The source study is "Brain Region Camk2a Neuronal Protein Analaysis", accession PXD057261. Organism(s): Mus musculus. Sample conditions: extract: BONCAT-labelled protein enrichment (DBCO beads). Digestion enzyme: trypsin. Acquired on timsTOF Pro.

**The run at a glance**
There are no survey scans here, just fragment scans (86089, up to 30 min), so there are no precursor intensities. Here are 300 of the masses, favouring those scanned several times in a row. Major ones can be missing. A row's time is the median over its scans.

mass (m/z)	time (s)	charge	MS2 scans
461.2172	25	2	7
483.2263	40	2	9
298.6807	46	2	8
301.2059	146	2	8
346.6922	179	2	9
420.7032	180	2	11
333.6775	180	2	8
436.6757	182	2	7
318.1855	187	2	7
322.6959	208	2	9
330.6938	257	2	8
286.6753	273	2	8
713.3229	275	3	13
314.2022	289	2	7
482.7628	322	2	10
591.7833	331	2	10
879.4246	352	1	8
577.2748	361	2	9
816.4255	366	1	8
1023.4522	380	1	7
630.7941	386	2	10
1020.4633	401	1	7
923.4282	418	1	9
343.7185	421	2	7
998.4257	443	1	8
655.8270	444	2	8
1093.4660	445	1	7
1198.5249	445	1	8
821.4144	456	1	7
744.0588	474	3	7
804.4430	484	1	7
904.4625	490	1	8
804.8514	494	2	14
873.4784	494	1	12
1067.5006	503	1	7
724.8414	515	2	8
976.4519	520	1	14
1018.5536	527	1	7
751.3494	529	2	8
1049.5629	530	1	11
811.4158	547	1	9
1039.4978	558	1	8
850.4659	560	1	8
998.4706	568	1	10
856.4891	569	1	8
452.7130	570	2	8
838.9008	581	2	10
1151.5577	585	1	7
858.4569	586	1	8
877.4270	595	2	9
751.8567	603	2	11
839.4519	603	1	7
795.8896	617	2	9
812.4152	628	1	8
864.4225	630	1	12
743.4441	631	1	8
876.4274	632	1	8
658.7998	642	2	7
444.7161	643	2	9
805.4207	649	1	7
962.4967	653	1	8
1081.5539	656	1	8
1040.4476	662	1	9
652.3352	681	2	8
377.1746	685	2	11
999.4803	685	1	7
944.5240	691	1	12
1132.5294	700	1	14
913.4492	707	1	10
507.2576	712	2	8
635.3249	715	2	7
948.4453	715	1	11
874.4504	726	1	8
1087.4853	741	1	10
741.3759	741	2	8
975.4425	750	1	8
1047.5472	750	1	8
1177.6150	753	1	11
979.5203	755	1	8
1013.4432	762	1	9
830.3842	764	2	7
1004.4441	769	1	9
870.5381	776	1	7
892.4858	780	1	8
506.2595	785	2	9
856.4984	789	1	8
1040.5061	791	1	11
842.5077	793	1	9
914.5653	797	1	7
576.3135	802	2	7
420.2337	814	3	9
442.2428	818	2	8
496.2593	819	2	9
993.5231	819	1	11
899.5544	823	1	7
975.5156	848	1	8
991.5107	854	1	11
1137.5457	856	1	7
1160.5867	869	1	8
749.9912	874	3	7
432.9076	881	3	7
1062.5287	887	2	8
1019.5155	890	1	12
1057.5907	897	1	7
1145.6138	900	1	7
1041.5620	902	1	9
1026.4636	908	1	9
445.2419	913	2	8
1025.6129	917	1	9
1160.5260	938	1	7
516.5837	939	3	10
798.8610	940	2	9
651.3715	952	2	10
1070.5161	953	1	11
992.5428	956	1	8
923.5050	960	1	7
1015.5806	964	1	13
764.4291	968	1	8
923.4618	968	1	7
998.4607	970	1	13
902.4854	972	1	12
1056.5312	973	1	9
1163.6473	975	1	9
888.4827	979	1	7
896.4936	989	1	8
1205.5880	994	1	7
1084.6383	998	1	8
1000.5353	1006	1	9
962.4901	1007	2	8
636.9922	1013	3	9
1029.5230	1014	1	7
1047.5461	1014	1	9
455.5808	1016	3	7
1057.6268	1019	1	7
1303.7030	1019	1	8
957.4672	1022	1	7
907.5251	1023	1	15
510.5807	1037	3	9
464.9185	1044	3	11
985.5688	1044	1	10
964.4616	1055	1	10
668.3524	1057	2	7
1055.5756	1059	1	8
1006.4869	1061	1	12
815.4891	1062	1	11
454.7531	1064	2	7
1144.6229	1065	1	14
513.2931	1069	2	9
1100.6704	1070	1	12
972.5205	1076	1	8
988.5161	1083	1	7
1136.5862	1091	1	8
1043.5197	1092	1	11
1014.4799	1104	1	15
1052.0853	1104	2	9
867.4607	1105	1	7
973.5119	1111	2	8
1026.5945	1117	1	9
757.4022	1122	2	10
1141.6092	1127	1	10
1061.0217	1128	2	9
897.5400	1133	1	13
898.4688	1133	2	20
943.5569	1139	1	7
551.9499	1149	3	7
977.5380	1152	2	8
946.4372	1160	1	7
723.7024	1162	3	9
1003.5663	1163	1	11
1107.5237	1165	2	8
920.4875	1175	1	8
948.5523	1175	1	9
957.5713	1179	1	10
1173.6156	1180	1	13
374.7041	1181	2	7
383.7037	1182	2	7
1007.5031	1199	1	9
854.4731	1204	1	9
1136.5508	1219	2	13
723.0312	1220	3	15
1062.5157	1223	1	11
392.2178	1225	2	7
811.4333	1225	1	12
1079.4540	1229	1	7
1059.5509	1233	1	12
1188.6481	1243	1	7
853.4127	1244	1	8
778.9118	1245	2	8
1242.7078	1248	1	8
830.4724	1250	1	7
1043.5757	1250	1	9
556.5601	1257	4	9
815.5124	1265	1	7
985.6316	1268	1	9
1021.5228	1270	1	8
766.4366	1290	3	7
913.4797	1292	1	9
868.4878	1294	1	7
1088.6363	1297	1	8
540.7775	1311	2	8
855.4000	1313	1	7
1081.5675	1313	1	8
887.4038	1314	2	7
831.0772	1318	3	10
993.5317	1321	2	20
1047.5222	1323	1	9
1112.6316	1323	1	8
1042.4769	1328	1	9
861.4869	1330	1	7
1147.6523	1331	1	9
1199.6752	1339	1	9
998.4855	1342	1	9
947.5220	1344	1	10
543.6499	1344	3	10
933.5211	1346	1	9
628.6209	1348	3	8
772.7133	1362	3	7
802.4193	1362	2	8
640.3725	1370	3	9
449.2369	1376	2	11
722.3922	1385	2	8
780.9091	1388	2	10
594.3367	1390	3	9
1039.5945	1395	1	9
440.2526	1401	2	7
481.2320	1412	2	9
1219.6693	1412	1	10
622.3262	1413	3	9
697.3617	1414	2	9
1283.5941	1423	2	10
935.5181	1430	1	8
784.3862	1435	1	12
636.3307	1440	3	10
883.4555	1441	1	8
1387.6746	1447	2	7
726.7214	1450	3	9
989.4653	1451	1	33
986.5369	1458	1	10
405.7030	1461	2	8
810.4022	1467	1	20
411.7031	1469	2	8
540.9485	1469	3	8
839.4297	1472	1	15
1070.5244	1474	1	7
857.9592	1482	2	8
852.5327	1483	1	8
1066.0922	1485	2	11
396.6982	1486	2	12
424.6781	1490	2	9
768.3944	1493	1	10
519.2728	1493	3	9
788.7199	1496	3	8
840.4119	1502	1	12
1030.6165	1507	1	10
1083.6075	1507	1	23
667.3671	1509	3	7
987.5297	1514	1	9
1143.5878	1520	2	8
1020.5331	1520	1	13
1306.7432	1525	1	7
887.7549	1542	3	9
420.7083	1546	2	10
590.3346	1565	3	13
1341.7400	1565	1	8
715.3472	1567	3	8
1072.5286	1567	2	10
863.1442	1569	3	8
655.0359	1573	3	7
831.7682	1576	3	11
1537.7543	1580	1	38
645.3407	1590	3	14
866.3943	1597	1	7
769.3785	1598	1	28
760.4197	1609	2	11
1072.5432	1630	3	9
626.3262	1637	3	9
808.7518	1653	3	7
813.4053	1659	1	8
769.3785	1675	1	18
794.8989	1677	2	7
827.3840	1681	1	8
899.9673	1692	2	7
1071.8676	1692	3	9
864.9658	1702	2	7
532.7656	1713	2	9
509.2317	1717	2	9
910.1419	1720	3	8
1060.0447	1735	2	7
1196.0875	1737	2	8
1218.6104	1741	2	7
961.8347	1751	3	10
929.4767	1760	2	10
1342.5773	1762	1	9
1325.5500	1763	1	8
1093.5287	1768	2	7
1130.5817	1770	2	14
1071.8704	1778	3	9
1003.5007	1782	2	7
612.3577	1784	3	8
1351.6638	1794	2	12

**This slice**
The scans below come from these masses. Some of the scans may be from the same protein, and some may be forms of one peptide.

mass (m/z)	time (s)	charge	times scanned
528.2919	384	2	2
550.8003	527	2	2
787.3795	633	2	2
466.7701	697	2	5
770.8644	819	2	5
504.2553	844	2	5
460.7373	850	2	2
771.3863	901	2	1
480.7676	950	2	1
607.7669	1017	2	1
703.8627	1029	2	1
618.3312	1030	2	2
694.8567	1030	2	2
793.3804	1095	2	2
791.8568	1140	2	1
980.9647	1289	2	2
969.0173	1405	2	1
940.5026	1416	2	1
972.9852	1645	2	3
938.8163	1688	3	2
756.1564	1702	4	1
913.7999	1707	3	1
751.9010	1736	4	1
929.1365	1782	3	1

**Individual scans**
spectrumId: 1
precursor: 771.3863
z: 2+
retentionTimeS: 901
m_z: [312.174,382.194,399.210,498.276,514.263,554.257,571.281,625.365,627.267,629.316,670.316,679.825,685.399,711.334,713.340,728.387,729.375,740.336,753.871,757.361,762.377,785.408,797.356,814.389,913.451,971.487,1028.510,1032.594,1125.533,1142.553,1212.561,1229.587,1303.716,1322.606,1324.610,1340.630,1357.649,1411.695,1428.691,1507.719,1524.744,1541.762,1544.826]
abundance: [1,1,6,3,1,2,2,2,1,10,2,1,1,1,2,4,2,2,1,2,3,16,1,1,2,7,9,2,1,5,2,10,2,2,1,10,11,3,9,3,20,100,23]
Call: LAQSNGWGVMVSHR
Confidence: 0.99
From: Alpha-enolase (Eno1, P17182) (or a close relative)
Peak labels:
312.174: y2
399.210: y3
498.276: y4
514.263: b5
554.257: b6-NH3
571.281: b6
629.316: y5
670.316: y12-H2O^2+
728.387: y6
740.336: b7-NH3
757.361: b7
762.377: parent-H2O^2+
785.408: y7
797.356: b8-NH3
814.389: b8
913.451: b9
971.487: y8
1028.510: y9
1142.553: y10
1229.587: y11
1340.630: y12-NH3
1357.649: y12
1428.691: y13
1541.762: parent

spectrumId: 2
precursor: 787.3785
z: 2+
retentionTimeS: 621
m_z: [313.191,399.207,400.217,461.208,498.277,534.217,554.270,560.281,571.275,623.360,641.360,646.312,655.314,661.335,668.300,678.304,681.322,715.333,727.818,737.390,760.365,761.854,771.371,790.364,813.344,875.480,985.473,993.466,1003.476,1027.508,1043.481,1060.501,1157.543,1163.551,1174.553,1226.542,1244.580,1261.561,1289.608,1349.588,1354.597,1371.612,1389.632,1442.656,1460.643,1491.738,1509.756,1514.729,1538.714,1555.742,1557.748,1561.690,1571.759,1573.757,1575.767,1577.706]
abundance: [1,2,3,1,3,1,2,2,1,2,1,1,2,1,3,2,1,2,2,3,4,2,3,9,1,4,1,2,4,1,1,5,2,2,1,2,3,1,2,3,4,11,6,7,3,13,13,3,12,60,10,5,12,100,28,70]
Call: LAQSNGWGVM[+31.9898]VSHR
Confidence: 0.35
From: Alpha-enolase (Eno1, P17182) (or a close relative), if the peptide is right
Peak labels:
313.191: b3
399.207: y3
400.217: b4
498.277: y4
571.275: b6
760.365: y6
985.473: y8-H2O
1003.476: y8
1043.481: y9-NH3
1060.501: y9
1157.543: b11-H2O
1174.553: y10
1244.580: b12-H2O
1261.561: y11
1371.612: y12-H2O
1389.632: y12
1442.656: y13-H2O
1460.643: y13
1573.757: parent

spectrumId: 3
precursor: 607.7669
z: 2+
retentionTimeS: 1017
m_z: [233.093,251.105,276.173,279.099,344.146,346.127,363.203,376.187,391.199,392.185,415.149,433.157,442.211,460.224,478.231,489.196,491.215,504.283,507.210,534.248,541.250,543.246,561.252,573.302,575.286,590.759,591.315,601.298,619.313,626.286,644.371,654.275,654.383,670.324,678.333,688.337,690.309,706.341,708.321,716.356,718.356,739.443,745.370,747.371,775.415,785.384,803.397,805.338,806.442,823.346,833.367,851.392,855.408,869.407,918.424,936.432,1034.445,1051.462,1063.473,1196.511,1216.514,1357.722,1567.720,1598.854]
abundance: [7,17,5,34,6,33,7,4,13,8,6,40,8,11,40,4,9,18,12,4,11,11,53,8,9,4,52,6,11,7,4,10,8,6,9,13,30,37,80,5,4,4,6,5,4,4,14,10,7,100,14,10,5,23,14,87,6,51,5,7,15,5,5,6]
Call: YDLDFKSPDD
Confidence: 0.99
From: Alpha-enolase (Eno1, P17182) (or a close relative)
Peak labels:
251.105: a2
276.173: FK internal
279.099: b2
344.146: DLD internal
346.127: y3
363.203: FKS internal
376.187: LDF internal
391.199: DFK internal
392.185: b3
415.149: y4-H2O
433.157: y4
478.231: DFKS internal
489.196: b4-H2O
491.215: DLDF internal
504.283: LDFK internal
507.210: b4
541.250: b9^2+
543.246: y5-H2O
561.252: y5
626.286: a5
654.275: b5
690.309: y6-H2O
708.321: y6
805.338: y7-H2O
823.346: y7
851.392: b7-H2O
869.407: b7
918.424: y8-H2O
936.432: y8
1034.445: y9-NH3
1051.462: y9
1063.473: b9-H2O

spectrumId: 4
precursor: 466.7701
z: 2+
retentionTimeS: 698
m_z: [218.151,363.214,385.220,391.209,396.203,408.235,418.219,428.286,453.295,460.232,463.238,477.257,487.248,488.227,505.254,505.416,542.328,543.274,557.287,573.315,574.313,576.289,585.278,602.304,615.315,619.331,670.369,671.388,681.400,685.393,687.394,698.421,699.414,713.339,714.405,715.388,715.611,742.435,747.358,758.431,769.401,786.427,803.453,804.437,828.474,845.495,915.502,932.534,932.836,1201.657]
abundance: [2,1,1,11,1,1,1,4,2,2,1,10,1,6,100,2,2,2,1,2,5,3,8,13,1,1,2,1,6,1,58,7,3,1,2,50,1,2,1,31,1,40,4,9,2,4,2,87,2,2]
Call: SFRNPLAK
Confidence: 0.99
From: Alpha-enolase (Eno1, P17182)
Peak labels:
218.151: y2
363.214: a3
391.209: b3
418.219: FRN internal
428.286: y4
477.257: a4
487.248: b4-H2O
488.227: b4-NH3
505.254: b4
542.328: y5
574.313: a5
585.278: b5-NH3
602.304: b5
681.400: y6-NH3
687.394: a6
698.421: y6
715.388: b6
758.431: a7
769.401: b7-NH3
786.427: b7
828.474: y7-NH3
845.495: y7
932.534: parent

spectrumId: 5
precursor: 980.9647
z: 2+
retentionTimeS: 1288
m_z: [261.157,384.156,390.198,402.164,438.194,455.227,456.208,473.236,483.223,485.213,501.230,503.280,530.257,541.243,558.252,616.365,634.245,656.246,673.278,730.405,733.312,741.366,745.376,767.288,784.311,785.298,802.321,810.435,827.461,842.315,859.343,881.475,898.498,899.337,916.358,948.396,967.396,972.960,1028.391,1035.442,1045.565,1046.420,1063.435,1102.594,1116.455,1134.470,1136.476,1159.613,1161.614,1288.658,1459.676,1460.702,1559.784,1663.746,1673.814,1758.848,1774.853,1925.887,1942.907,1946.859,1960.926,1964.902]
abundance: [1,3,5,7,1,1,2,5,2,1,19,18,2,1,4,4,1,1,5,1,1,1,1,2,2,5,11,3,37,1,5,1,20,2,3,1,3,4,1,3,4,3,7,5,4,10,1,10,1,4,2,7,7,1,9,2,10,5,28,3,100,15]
Call: DATNVGDEGGFAPNILENK
Confidence: 0.99
From: Alpha-enolase (Eno1, P17182)
Peak labels:
261.157: y2
384.156: b4-H2O
390.198: y3
402.164: b4
473.236: a5
483.223: b5-H2O
501.230: b5
503.280: y4
530.257: a6
558.252: b6
616.365: y5
656.246: b7-NH3
673.278: b7
730.405: y6
784.311: b8-H2O
785.298: b8-NH3
802.321: b8
810.435: y7-NH3
827.461: y7
842.315: b9-NH3
859.343: b9
881.475: y8-NH3
898.498: y8
899.337: b10-NH3
916.358: b10
1035.442: a11
1045.565: y9
1046.420: b11-NH3
1063.435: b11
1102.594: y10
1116.455: b12-H2O
1134.470: b12
1159.613: y11
1288.658: y12
1460.702: y14
1559.784: y15
1673.814: y16
1774.853: y17
1960.926: parent

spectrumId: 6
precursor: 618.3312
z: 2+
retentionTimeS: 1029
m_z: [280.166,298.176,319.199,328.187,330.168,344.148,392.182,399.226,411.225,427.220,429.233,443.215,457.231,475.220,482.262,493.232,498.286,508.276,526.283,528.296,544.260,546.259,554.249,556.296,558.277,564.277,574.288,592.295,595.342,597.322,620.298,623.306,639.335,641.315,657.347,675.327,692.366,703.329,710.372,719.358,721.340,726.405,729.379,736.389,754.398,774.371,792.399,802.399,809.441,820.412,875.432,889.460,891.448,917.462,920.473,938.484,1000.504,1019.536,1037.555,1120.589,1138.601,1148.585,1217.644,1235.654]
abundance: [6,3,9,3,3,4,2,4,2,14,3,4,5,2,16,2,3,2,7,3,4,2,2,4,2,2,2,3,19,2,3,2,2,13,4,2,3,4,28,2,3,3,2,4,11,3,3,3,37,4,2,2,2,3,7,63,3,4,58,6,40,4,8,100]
Call: PTVEVDLYTAK
Confidence: 0.99
From: Alpha-enolase (Eno1, P17182) (or a close relative)
Peak labels:
280.166: b3-H2O
298.176: b3
319.199: y3
328.187: VEV internal
330.168: TVE internal
344.148: EVD internal
392.182: DLY internal
399.226: a4
427.220: b4
429.233: TVEV internal
443.215: VEVD internal
457.231: EVDL internal
482.262: y4
493.232: DLYT internal
508.276: b5-H2O
526.283: b5
595.342: y5
623.306: b6-H2O
641.315: b6
692.366: y6-H2O
710.372: y6
726.405: a7
736.389: b7-H2O
754.398: b7
809.441: y7
917.462: b8
920.473: y8-H2O
938.484: y8
1000.504: b9-H2O
1019.536: y9-H2O
1037.555: y9
1120.589: y10-H2O
1138.601: y10
1235.654: parent

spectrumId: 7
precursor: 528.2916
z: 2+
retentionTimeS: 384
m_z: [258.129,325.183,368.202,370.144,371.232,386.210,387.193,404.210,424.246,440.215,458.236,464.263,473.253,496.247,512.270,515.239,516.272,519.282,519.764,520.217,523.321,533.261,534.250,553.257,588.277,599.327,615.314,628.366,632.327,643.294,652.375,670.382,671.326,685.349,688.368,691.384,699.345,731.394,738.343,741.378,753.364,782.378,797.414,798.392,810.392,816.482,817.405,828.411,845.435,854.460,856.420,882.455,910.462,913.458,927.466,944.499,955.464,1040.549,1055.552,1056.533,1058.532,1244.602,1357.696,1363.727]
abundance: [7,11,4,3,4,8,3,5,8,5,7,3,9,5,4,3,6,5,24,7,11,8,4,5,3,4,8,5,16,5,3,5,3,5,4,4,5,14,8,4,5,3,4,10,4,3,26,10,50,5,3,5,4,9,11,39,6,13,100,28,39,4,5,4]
Call: no peptide assigned

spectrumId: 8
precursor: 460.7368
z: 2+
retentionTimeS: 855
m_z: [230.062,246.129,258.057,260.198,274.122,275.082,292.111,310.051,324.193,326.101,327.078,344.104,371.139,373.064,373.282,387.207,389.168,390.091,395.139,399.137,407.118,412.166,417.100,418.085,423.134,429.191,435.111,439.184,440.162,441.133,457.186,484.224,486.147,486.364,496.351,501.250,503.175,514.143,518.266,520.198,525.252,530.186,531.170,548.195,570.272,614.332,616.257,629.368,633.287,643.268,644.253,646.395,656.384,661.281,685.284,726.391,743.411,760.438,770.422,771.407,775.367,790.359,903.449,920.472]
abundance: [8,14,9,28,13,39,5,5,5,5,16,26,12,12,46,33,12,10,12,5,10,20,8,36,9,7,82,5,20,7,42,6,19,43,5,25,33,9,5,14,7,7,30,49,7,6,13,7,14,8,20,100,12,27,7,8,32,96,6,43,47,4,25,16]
Call: C[+57.0215]NC[+57.0215]LLLK
Confidence: 0.99
From: Alpha-enolase (Eno1, P17182) (or a close relative)
Peak labels:
246.129: C[+57.0215]L-CO internal
258.057: b2-NH3
260.198: y2
274.122: C[+57.0215]L internal
275.082: b2
373.282: y3
387.207: C[+57.0215]LL internal
407.118: a3
417.100: b3-H2O
418.085: b3-NH3
435.111: b3
486.364: y4
501.250: NC[+57.0215]LL internal
520.198: a4
530.186: b4-H2O
531.170: b4-NH3
548.195: b4
629.368: y5-NH3
633.287: a5
643.268: b5-H2O
644.253: b5-NH3
646.395: y5
661.281: b5
743.411: y6-NH3
760.438: y6
920.472: parent

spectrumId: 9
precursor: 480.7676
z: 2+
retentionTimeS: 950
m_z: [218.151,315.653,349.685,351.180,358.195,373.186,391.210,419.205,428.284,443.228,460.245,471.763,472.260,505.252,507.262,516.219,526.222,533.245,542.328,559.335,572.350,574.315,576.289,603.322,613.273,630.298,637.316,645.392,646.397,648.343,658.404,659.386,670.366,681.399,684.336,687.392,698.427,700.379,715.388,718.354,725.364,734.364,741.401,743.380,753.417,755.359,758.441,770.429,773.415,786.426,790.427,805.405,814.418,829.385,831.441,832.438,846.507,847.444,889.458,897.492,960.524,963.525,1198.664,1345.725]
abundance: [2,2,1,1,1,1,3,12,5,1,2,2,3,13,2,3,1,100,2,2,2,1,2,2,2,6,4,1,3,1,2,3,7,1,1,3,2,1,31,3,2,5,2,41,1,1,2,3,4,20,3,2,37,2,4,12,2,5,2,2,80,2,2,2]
Relative to scan 4, the neutral mass is about 28.00 Da heavier. The peaks in common include scan 4's y2, y4, y5 and y6. Shifted by that mass: scan 4's b3 to 419.205, b4 to 533.245, b5 to 630.298, b6 to 743.380, b7 to 814.418.
Call: [+27.9949]-SFRNPLAK
Confidence: 0.80
Also possible: S[+27.9949]FRNPLAK (0.05)
From: Alpha-enolase (Eno1, P17182)
Peak labels (first sequence):
218.151: y2
315.653: b5^2+
391.210: a3
419.205: b3
428.284: y4
471.763: parent-H2O^2+
505.252: a4
516.219: b4-NH3
533.245: b4
542.328: y5
613.273: b5-NH3
630.298: b5
681.399: y6-NH3
698.427: y6
715.388: a6
725.364: b6-H2O
743.380: b6
786.426: a7
814.418: b7
960.524: parent

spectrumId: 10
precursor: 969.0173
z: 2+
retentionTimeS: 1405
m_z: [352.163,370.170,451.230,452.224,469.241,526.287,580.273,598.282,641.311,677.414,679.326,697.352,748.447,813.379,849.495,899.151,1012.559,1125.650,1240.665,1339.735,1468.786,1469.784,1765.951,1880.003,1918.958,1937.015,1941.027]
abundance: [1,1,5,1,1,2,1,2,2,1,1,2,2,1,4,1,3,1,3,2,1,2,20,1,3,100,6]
Call: GNPTVEVDLYTAK[+57.0215]GLFR
Confidence: 0.70
From: Alpha-enolase (Eno1, P17182) (or a close relative), if the peptide is right
Peak labels:
352.163: b4-H2O
370.170: b4
451.230: b5-H2O
469.241: b5
526.287: PTVEV internal
580.273: b6-H2O
598.282: b6
641.311: PTVEVD internal
677.414: y5
697.352: b7
748.447: y6
849.495: y7
1012.559: y8
1125.650: y9
1240.665: y10
1339.735: y11
1468.786: y12
1469.784: y12 isotope
1765.951: y15
1880.003: y16
1937.015: parent

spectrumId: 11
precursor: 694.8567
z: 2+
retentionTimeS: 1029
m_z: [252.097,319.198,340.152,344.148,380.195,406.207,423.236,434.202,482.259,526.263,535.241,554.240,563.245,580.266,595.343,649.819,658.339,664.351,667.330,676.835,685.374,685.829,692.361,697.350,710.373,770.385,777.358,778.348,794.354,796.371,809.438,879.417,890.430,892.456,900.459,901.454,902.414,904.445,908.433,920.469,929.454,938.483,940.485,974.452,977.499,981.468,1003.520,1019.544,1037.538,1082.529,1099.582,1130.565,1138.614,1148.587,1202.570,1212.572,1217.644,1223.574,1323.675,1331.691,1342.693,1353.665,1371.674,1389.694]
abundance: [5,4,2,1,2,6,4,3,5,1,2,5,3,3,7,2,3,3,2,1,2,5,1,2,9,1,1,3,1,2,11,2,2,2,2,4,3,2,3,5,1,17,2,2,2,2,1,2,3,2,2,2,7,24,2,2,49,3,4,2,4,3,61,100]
Compared with scan 6, the neutral mass is about 153.05 Da heavier. Recurring here: scan 6's y3, y4, y5, y6, y7, y8 and y9. Moved by the same mass: that scan's b4 to 580.266 (b6 here), b6 to 794.354 (b8 here).
Call: GNPT[-18.0106]VEVDLYTAK
Confidence: 0.85
From: Alpha-enolase (Eno1, P17182) (or a close relative)
Peak labels:
252.097: b3-NH3
319.198: y3
434.202: b5-NH3
482.259: y4
563.245: b6-NH3
580.266: b6
595.343: y5
692.361: y6-H2O
710.373: y6
794.354: b8
809.438: y7
890.430: b9-NH3
920.469: y8-H2O
938.483: y8
1019.544: y9-H2O
1037.538: y9
1217.644: y11
1331.691: y12

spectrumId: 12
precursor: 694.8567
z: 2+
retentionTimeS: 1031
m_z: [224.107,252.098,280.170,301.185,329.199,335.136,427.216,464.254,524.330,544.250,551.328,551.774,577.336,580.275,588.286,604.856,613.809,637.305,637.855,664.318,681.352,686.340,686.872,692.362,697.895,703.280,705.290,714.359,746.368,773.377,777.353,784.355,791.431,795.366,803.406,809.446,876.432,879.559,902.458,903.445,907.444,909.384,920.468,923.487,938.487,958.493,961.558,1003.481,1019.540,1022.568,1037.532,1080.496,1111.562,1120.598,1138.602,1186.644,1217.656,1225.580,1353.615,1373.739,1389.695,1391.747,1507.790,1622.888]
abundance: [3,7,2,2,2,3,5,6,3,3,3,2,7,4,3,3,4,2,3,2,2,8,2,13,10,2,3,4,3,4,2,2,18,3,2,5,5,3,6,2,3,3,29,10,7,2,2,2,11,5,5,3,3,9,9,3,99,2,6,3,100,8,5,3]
Call: unknown

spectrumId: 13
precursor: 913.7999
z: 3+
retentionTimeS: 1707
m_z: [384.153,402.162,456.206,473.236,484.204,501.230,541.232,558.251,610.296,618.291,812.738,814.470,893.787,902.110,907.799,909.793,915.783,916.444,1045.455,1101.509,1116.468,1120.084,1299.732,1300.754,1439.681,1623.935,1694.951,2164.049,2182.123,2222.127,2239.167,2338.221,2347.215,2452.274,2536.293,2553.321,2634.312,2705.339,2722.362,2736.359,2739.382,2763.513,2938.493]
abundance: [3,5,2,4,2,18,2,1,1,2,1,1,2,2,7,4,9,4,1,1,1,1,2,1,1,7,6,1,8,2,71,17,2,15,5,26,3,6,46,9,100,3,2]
Call: DATNVGD[-18.0106]EGGFAPNILENKEALELLK
Confidence: 0.25
Also possible: DATNVGDE[-18.0106]GGFAPNILENKEALELLK (0.10)
From: Alpha-enolase (Eno1, P17182), if the peptide is right
Peak labels (first sequence):
384.153: b4-H2O
402.162: b4
473.236: a5
484.204: b5-NH3
501.230: b5
541.232: b6-NH3
558.251: b6
907.799: parent-H2O^3+
1116.468: b12
1120.084: y21^2+
1623.935: y14
1694.951: y15
2182.123: y20
2222.127: y21-NH3
2239.167: y21
2338.221: y22
2452.274: y23
2536.293: y24-NH3
2553.321: y24
2739.382: parent

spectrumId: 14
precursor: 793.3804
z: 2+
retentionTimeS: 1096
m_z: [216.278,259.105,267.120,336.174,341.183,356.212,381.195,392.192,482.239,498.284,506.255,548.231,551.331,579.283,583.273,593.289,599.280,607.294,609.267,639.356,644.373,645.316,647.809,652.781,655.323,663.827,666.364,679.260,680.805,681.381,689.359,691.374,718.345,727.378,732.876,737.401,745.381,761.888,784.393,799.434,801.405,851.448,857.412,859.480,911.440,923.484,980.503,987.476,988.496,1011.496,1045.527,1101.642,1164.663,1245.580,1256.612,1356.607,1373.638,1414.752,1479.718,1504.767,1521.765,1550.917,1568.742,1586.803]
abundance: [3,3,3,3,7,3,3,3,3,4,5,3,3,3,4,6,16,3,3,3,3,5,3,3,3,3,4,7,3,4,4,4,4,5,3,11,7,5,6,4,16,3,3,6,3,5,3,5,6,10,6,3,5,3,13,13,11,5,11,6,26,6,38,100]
Call: [+27.9949]-LAQSNGWGVM[+15.9949]VSHR
Confidence: 0.40
From: Alpha-enolase (Eno1, P17182) (or a close relative), if the peptide is right
Peak labels:
341.183: b3
498.284: y4
599.280: b6
645.316: y5
801.405: y7
923.484: y8-CH4SO
980.503: y9-CH4SO
987.476: y8
1245.580: y11
1356.607: y12-NH3
1373.638: y12

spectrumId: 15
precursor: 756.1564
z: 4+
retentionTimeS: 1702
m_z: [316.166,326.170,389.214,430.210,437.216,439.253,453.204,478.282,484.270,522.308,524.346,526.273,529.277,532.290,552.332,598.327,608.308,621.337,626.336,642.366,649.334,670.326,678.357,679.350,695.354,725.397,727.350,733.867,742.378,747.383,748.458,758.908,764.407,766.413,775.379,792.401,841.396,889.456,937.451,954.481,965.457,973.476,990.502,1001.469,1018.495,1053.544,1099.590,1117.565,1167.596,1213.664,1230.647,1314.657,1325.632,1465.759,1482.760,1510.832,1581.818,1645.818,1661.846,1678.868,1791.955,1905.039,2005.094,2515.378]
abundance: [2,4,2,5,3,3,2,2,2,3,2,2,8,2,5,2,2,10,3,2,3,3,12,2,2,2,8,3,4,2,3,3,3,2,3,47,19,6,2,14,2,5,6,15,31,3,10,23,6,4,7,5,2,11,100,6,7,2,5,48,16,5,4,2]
Call: HIADLAGNPEVILPVPAFNVINGGSHAGNK
Confidence: 0.99
From: Alpha-enolase (Eno1, P17182)
Peak labels:
316.166: PAF internal
326.170: PEV internal
389.214: y4
430.210: PAFN internal
437.216: b4
439.253: PEVI internal
526.273: y5
529.277: PAFNV internal
532.290: b5-H2O
621.337: b6
642.366: PAFNVI internal
670.326: y7
678.357: b7
727.350: y8
764.407: a8
775.379: b8-NH3
792.401: b8
841.396: y9
889.456: b9
937.451: y10-NH3
954.481: y10
990.502: a10
1001.469: b10-NH3
1018.495: b10
1053.544: y11
1117.565: b11
1167.596: y12
1230.647: b12
1314.657: y13
1482.760: y15
1581.818: y16
1661.846: y17-NH3
1678.868: y17
1791.955: y18
1905.039: y19

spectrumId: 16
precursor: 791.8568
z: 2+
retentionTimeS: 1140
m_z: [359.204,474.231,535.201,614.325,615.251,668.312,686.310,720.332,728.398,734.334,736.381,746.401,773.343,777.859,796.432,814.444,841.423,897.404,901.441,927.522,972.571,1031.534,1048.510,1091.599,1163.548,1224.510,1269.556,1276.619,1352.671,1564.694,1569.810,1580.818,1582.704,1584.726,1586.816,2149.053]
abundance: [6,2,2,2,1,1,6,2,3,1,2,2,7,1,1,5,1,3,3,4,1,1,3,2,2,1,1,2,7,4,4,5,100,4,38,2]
Call: [+27.9949]-YDLDFKSPDDPSR
Confidence: 0.85
From: Alpha-enolase (Eno1, P17182)
Peak labels:
359.204: y3
474.231: y4
535.201: b4
686.310: y6
773.343: y7
897.404: b7
901.441: y8
1048.510: y9
1163.548: y10
1224.510: b10
1276.619: y11
1582.704: parent

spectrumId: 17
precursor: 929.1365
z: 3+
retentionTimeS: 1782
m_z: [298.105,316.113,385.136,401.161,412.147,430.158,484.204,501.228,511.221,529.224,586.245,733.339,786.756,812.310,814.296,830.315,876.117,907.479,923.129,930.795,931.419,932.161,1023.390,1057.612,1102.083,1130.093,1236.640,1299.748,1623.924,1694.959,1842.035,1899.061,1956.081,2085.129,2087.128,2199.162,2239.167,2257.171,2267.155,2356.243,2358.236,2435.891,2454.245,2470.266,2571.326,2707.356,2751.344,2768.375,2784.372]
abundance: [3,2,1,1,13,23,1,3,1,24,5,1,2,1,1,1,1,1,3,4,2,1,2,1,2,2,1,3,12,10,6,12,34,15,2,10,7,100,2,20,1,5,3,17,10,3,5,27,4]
Call: [+27.9949]-DATNVGDEGGFAPNILENKEALELLK
Confidence: 0.90
From: Alpha-enolase (Eno1, P17182)
Peak labels:
298.105: b3-H2O
316.113: b3
412.147: b4-H2O
430.158: b4
501.228: a5
511.221: b5-H2O
529.224: b5
586.245: b6
812.310: b8-H2O
830.315: b8
923.129: parent-H2O^3+
1057.612: y9
1299.748: y11
1623.924: y14
1694.959: y15
1842.035: y16
1899.061: y17
1956.081: y18
2085.129: y19
2239.167: y21-H2O
2257.171: y21
2356.243: y22
2470.266: y23
2571.326: y24

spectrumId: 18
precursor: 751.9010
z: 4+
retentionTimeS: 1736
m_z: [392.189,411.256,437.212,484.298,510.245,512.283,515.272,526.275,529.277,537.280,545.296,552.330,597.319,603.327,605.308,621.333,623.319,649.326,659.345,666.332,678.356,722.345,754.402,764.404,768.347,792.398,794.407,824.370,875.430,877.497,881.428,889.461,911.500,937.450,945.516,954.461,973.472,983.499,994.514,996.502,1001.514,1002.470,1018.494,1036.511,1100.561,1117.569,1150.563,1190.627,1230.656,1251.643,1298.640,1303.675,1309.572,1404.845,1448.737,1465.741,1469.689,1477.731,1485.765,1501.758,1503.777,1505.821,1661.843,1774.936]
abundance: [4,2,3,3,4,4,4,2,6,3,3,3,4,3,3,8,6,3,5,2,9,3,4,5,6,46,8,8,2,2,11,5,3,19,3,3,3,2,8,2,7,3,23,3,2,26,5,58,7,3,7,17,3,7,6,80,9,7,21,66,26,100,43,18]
Compared with scan 15, this peptide measures about 17.02 Da lighter. The peaks in common include that scan's b6, b7, b8, b9, b10, b11, b12 and y5. Moved by the same mass: scan 15's y9 to 824.370, y10 to 937.450, y11 to 1036.511, y12 to 1150.563, y15 to 1465.741.
Call: HIADLAGNPEVILPVPAFNVIN[-17.0265]GGSHAGNK
Confidence: 0.65
Also possible: HIADLAGNPEVILPVPAFNVINGGSHAGN[-17.0265]K (0.05)
From: Alpha-enolase (Eno1, P17182), if the peptide is right
Peak labels (first sequence):
437.212: b4
510.245: y11-NH3^2+
526.275: y5
529.277: PAFNV internal
603.327: b6-H2O
621.333: b6
649.326: y13^2+
678.356: b7
764.404: a8
792.398: b8
824.370: y9
889.461: b9
937.450: y10
1018.494: b10
1036.511: y11
1117.569: b11
1150.563: y12
1230.656: b12
1465.741: y15
1661.843: y17
1774.936: y18

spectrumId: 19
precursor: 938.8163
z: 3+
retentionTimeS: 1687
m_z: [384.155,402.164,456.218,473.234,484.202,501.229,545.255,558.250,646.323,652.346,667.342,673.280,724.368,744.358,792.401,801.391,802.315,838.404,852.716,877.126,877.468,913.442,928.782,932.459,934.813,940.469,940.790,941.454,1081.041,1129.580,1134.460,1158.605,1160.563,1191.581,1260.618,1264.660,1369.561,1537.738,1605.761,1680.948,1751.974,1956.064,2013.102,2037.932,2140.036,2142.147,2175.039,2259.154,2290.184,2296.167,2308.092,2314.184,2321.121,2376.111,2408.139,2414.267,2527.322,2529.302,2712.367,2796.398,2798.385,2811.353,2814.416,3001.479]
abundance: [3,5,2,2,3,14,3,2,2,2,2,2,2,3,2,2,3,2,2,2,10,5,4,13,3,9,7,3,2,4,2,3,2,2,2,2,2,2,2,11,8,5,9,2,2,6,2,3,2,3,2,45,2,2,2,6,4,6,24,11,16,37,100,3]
Call: DATNVGDEGGFAPNILENK[+57.0215]EALELLK
Confidence: 0.15
Also possible: DATNVGDEGGFAPNILENKE[+57.0215]ALELLK (0.05); DATNVGDEGGFAPNILE[+57.0215]NKEALELLK (0.05); DATNVGDEGGFAPNILENKEALE[+57.0215]LLK (0.05)
From: Alpha-enolase (Eno1, P17182), if the peptide is right
Peak labels (first sequence):
384.155: b4-H2O
402.164: b4
473.234: a5
484.202: b5-NH3
501.229: b5
558.250: b6
673.280: b7
802.315: b8
1134.460: b12
1680.948: y14
1751.974: y15
1956.064: y17
2013.102: y18
2142.147: y19
2296.167: y21-H2O
2314.184: y21
2527.322: y23
2814.416: parent

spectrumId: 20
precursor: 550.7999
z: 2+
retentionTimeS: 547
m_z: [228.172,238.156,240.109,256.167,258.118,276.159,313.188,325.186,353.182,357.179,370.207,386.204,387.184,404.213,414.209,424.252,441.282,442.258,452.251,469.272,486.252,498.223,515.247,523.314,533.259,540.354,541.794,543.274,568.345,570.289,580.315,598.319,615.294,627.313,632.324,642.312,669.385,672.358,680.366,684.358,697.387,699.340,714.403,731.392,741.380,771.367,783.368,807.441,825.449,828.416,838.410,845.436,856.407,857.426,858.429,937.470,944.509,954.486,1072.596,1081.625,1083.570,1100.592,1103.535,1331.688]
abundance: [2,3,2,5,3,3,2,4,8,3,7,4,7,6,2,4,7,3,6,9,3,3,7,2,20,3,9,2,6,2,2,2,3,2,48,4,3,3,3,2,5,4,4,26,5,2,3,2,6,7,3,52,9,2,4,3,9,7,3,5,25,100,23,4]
Call: [+27.9949]-KVNVVEQEK
Confidence: 0.90
From: Alpha-enolase (Eno1, P17182)
Peak labels:
228.172: a2
238.156: b2-H2O
256.167: b2
276.159: y2
313.188: VNV internal
353.182: b3-NH3
357.179: VEQ internal
370.207: b3
386.204: y3-H2O
387.184: y3-NH3
404.213: y3
414.209: y7-H2O^2+
441.282: a4
452.251: b4-NH3
469.272: b4
515.247: y4-H2O
533.259: y4
540.354: a5
541.794: parent-H2O^2+
568.345: b5
615.294: y5-NH3
632.324: y5
680.366: b6-NH3
697.387: b6
731.392: y6
807.441: b7-H2O
825.449: b7
828.416: y7-NH3
845.436: y7
937.470: b8-NH3
944.509: y8
954.486: b8
1100.592: parent

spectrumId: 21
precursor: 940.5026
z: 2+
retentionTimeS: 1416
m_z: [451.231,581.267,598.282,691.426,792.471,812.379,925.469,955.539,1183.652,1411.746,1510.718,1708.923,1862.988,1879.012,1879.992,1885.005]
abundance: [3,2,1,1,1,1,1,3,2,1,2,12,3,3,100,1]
Call: GNPTVEVDLYTAKGLFR
Confidence: 0.99
From: Alpha-enolase (Eno1, P17182) (or a close relative)
Peak labels:
451.231: b5-H2O
581.267: b6-NH3
598.282: b6
691.426: y6
792.471: y7
812.379: b8
925.469: b9
955.539: y8
1183.652: y10
1411.746: y12
1708.923: y15
1879.992: parent

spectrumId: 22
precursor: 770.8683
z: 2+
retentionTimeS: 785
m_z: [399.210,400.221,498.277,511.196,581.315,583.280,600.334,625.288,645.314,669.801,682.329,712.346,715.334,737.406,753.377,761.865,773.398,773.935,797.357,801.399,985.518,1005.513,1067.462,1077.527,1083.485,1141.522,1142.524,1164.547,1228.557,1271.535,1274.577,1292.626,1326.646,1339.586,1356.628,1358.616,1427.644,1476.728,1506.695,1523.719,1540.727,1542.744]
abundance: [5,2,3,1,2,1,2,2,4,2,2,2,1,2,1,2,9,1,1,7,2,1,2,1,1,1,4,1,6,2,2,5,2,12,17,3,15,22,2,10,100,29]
Against scan 1, this peptide measures about 1.04 Da lighter. Recurring here: that scan's y3 and y4. Moved by the same mass: scan 1's y10 to 1141.522, y11 to 1228.557, y12 to 1356.628, y13 to 1427.644.
Call: LAQSN[-17.0265]GWGVM[+15.9949]VSHR
Confidence: 0.70
From: Alpha-enolase (Eno1, P17182) (or a close relative), if the peptide is right
Peak labels:
399.210: y3
400.221: b4
498.277: y4
581.315: y5-CH4SO
645.314: y5
669.801: y12-H2O^2+
737.406: y7-CH4SO
761.865: parent-H2O^2+
797.357: b8
801.399: y7
1077.527: y10-CH4SO
1141.522: y10
1142.524: b11
1164.547: y11-CH4SO
1228.557: y11
1339.586: y12-NH3
1356.628: y12
1427.644: y13
1540.727: parent

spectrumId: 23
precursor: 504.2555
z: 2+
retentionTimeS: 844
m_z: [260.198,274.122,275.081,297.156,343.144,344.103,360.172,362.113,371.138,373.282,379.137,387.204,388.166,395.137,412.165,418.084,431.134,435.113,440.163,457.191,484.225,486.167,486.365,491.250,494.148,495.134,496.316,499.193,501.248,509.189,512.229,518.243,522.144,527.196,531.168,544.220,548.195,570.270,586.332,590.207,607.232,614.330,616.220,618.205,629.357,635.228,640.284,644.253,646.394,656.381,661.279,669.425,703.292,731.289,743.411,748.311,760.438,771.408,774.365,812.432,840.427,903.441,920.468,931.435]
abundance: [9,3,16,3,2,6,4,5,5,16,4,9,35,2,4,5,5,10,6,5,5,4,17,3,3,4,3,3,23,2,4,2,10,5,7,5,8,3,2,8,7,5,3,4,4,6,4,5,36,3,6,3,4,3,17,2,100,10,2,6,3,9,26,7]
Relative to scan 8, the neutral mass is about 87.04 Da heavier. The peaks in common include scan 8's y2, y3, y4, y5 and y6. Moved by the same mass: scan 8's b2 to 362.113 (b3 here), b3 to 522.144 (b4 here), b4 to 635.228 (b5 here), b5 to 748.311 (b6 here).
Call: SC[+57.0215]NC[+57.0215]LLLK
Confidence: 0.99
From: Alpha-enolase (Eno1, P17182)
Peak labels:
260.198: y2
274.122: C[+57.0215]L internal
275.081: C[+57.0215]N internal
344.103: b3-H2O
362.113: b3
373.282: y3
387.204: C[+57.0215]LL internal
388.166: NC[+57.0215]L internal
435.113: C[+57.0215]NC[+57.0215] internal
486.365: y4
494.148: a4
501.248: NC[+57.0215]LL internal
522.144: b4
548.195: C[+57.0215]NC[+57.0215]L internal
607.232: a5
618.205: b5-NH3
635.228: b5
646.394: y5
731.289: b6-NH3
743.411: y6-NH3
748.311: b6
760.438: y6
903.441: y7-NH3
920.468: y7

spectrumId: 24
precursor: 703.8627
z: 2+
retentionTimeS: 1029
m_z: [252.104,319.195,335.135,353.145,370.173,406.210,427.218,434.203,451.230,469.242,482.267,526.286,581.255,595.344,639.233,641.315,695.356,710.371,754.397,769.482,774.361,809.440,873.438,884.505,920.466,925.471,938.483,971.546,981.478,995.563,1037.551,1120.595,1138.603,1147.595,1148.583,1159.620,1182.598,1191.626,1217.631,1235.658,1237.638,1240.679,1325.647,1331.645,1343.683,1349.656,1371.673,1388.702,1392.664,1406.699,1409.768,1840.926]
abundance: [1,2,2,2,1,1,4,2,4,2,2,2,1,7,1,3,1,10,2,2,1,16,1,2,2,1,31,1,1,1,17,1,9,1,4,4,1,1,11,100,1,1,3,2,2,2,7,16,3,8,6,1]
Relative to scan 11, the neutral mass is about 18.01 Da heavier. Shared peaks include scan 11's y3, y4, y5, y6, y7, y8 and y9. Moved by the same mass: that scan's y11 to 1235.658.
Call: GNPTVEVDLYTAK
Confidence: 0.99
From: Alpha-enolase (Eno1, P17182) (or a close relative)
Peak labels:
319.195: y3
353.145: b4-NH3
370.173: b4
427.218: PTVE internal
451.230: b5-H2O
469.242: b5
482.267: y4
526.286: PTVEV internal
581.255: b6-NH3
595.344: y5
641.315: PTVEVD internal
695.356: parent-NH3^2+
710.371: y6
809.440: y7
920.466: y8-H2O
925.471: b9
938.483: y8
1037.551: y9
1120.595: y10-H2O
1138.603: y10
1217.631: y11-H2O
1235.658: y11

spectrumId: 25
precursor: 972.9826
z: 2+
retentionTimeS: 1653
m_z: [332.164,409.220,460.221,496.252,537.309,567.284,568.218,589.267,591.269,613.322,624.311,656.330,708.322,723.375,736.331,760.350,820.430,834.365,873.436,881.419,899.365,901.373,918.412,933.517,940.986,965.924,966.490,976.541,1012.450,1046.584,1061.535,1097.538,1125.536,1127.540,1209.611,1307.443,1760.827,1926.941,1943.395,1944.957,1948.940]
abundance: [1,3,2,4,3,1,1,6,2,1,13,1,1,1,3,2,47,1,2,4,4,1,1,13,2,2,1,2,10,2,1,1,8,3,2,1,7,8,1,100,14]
Call: LAM[+15.9949]QEFM[+31.9898]ILPVGASSFR
Confidence: 0.90
From: Alpha-enolase (Eno1, P17182)
Peak labels:
332.164: b3
409.220: y3
460.221: b4
496.252: y4
567.284: y5
589.267: b5
624.311: y6
723.375: y7
736.331: b6
820.430: y8
899.365: b7
933.517: y9
940.986: parent-CH4SO^2+
1012.450: b8
1046.584: y10
1061.535: b9-CH4SO
1097.538: a9
1125.536: b9
1209.611: y11
1760.827: y15
1944.957: parent

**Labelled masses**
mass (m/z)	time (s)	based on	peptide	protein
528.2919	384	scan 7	unassigned	-
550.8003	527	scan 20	[+27.9949]-KVNVVEQEK	Eno1
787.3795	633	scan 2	LAQSNGWGVM[+31.9898]VSHR (only a guess)	Eno1 (or a close relative), if the peptide is right
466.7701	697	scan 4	SFRNPLAK	Eno1
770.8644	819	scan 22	LAQSN[-17.0265]GWGVM[+15.9949]VSHR (uncertain)	Eno1 (or a close relative), if the peptide is right
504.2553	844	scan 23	SC[+57.0215]NC[+57.0215]LLLK	Eno1
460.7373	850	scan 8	C[+57.0215]NC[+57.0215]LLLK	Eno1 (or a close relative)
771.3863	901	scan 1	LAQSNGWGVMVSHR	Eno1 (or a close relative)
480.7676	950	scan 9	[+27.9949]-SFRNPLAK (site uncertain)	Eno1
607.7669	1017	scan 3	YDLDFKSPDD	Eno1 (or a close relative)
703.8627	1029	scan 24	GNPTVEVDLYTAK	Eno1 (or a close relative)
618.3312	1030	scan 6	PTVEVDLYTAK	Eno1 (or a close relative)
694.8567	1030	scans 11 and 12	GNPT[-18.0106]VEVDLYTAK	Eno1 (or a close relative)
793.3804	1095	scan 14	[+27.9949]-LAQSNGWGVM[+15.9949]VSHR (only a guess)	Eno1 (or a close relative), if the peptide is right
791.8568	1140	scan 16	[+27.9949]-YDLDFKSPDDPSR	Eno1
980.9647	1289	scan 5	DATNVGDEGGFAPNILENK	Eno1
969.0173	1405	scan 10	GNPTVEVDLYTAK[+57.0215]GLFR (uncertain)	Eno1 (or a close relative), if the peptide is right
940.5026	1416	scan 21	GNPTVEVDLYTAKGLFR	Eno1 (or a close relative)
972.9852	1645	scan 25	LAM[+15.9949]QEFM[+31.9898]ILPVGASSFR	Eno1
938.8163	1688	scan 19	DATNVGDEGGFAPNILENK[+57.0215]EALELLK (only a guess)	Eno1, if the peptide is right
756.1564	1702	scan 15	HIADLAGNPEVILPVPAFNVINGGSHAGNK	Eno1
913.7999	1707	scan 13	DATNVGD[-18.0106]EGGFAPNILENKEALELLK (only a guess)	Eno1, if the peptide is right
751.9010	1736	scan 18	HIADLAGNPEVILPVPAFNVIN[-17.0265]GGSHAGNK (uncertain)	Eno1, if the peptide is right
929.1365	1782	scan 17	[+27.9949]-DATNVGDEGGFAPNILENKEALELLK	Eno1

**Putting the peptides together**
- Scans 1, 3, 4, 5, 6, 8, 9, 11, 15, 16, 17, 20, 21, 23, 24 and 25: 14 peptides of Alpha-enolase (Eno1, P17182). These scans cover residues 16-32, 81-89, 133-179, 203-228, 257-269, 336-343, 359-372 and 427-434 of its 434 residues. 6 of the peptides could also come from a close relative. Scans 2, 10, 13, 14, 18, 19 and 22 may belong here too.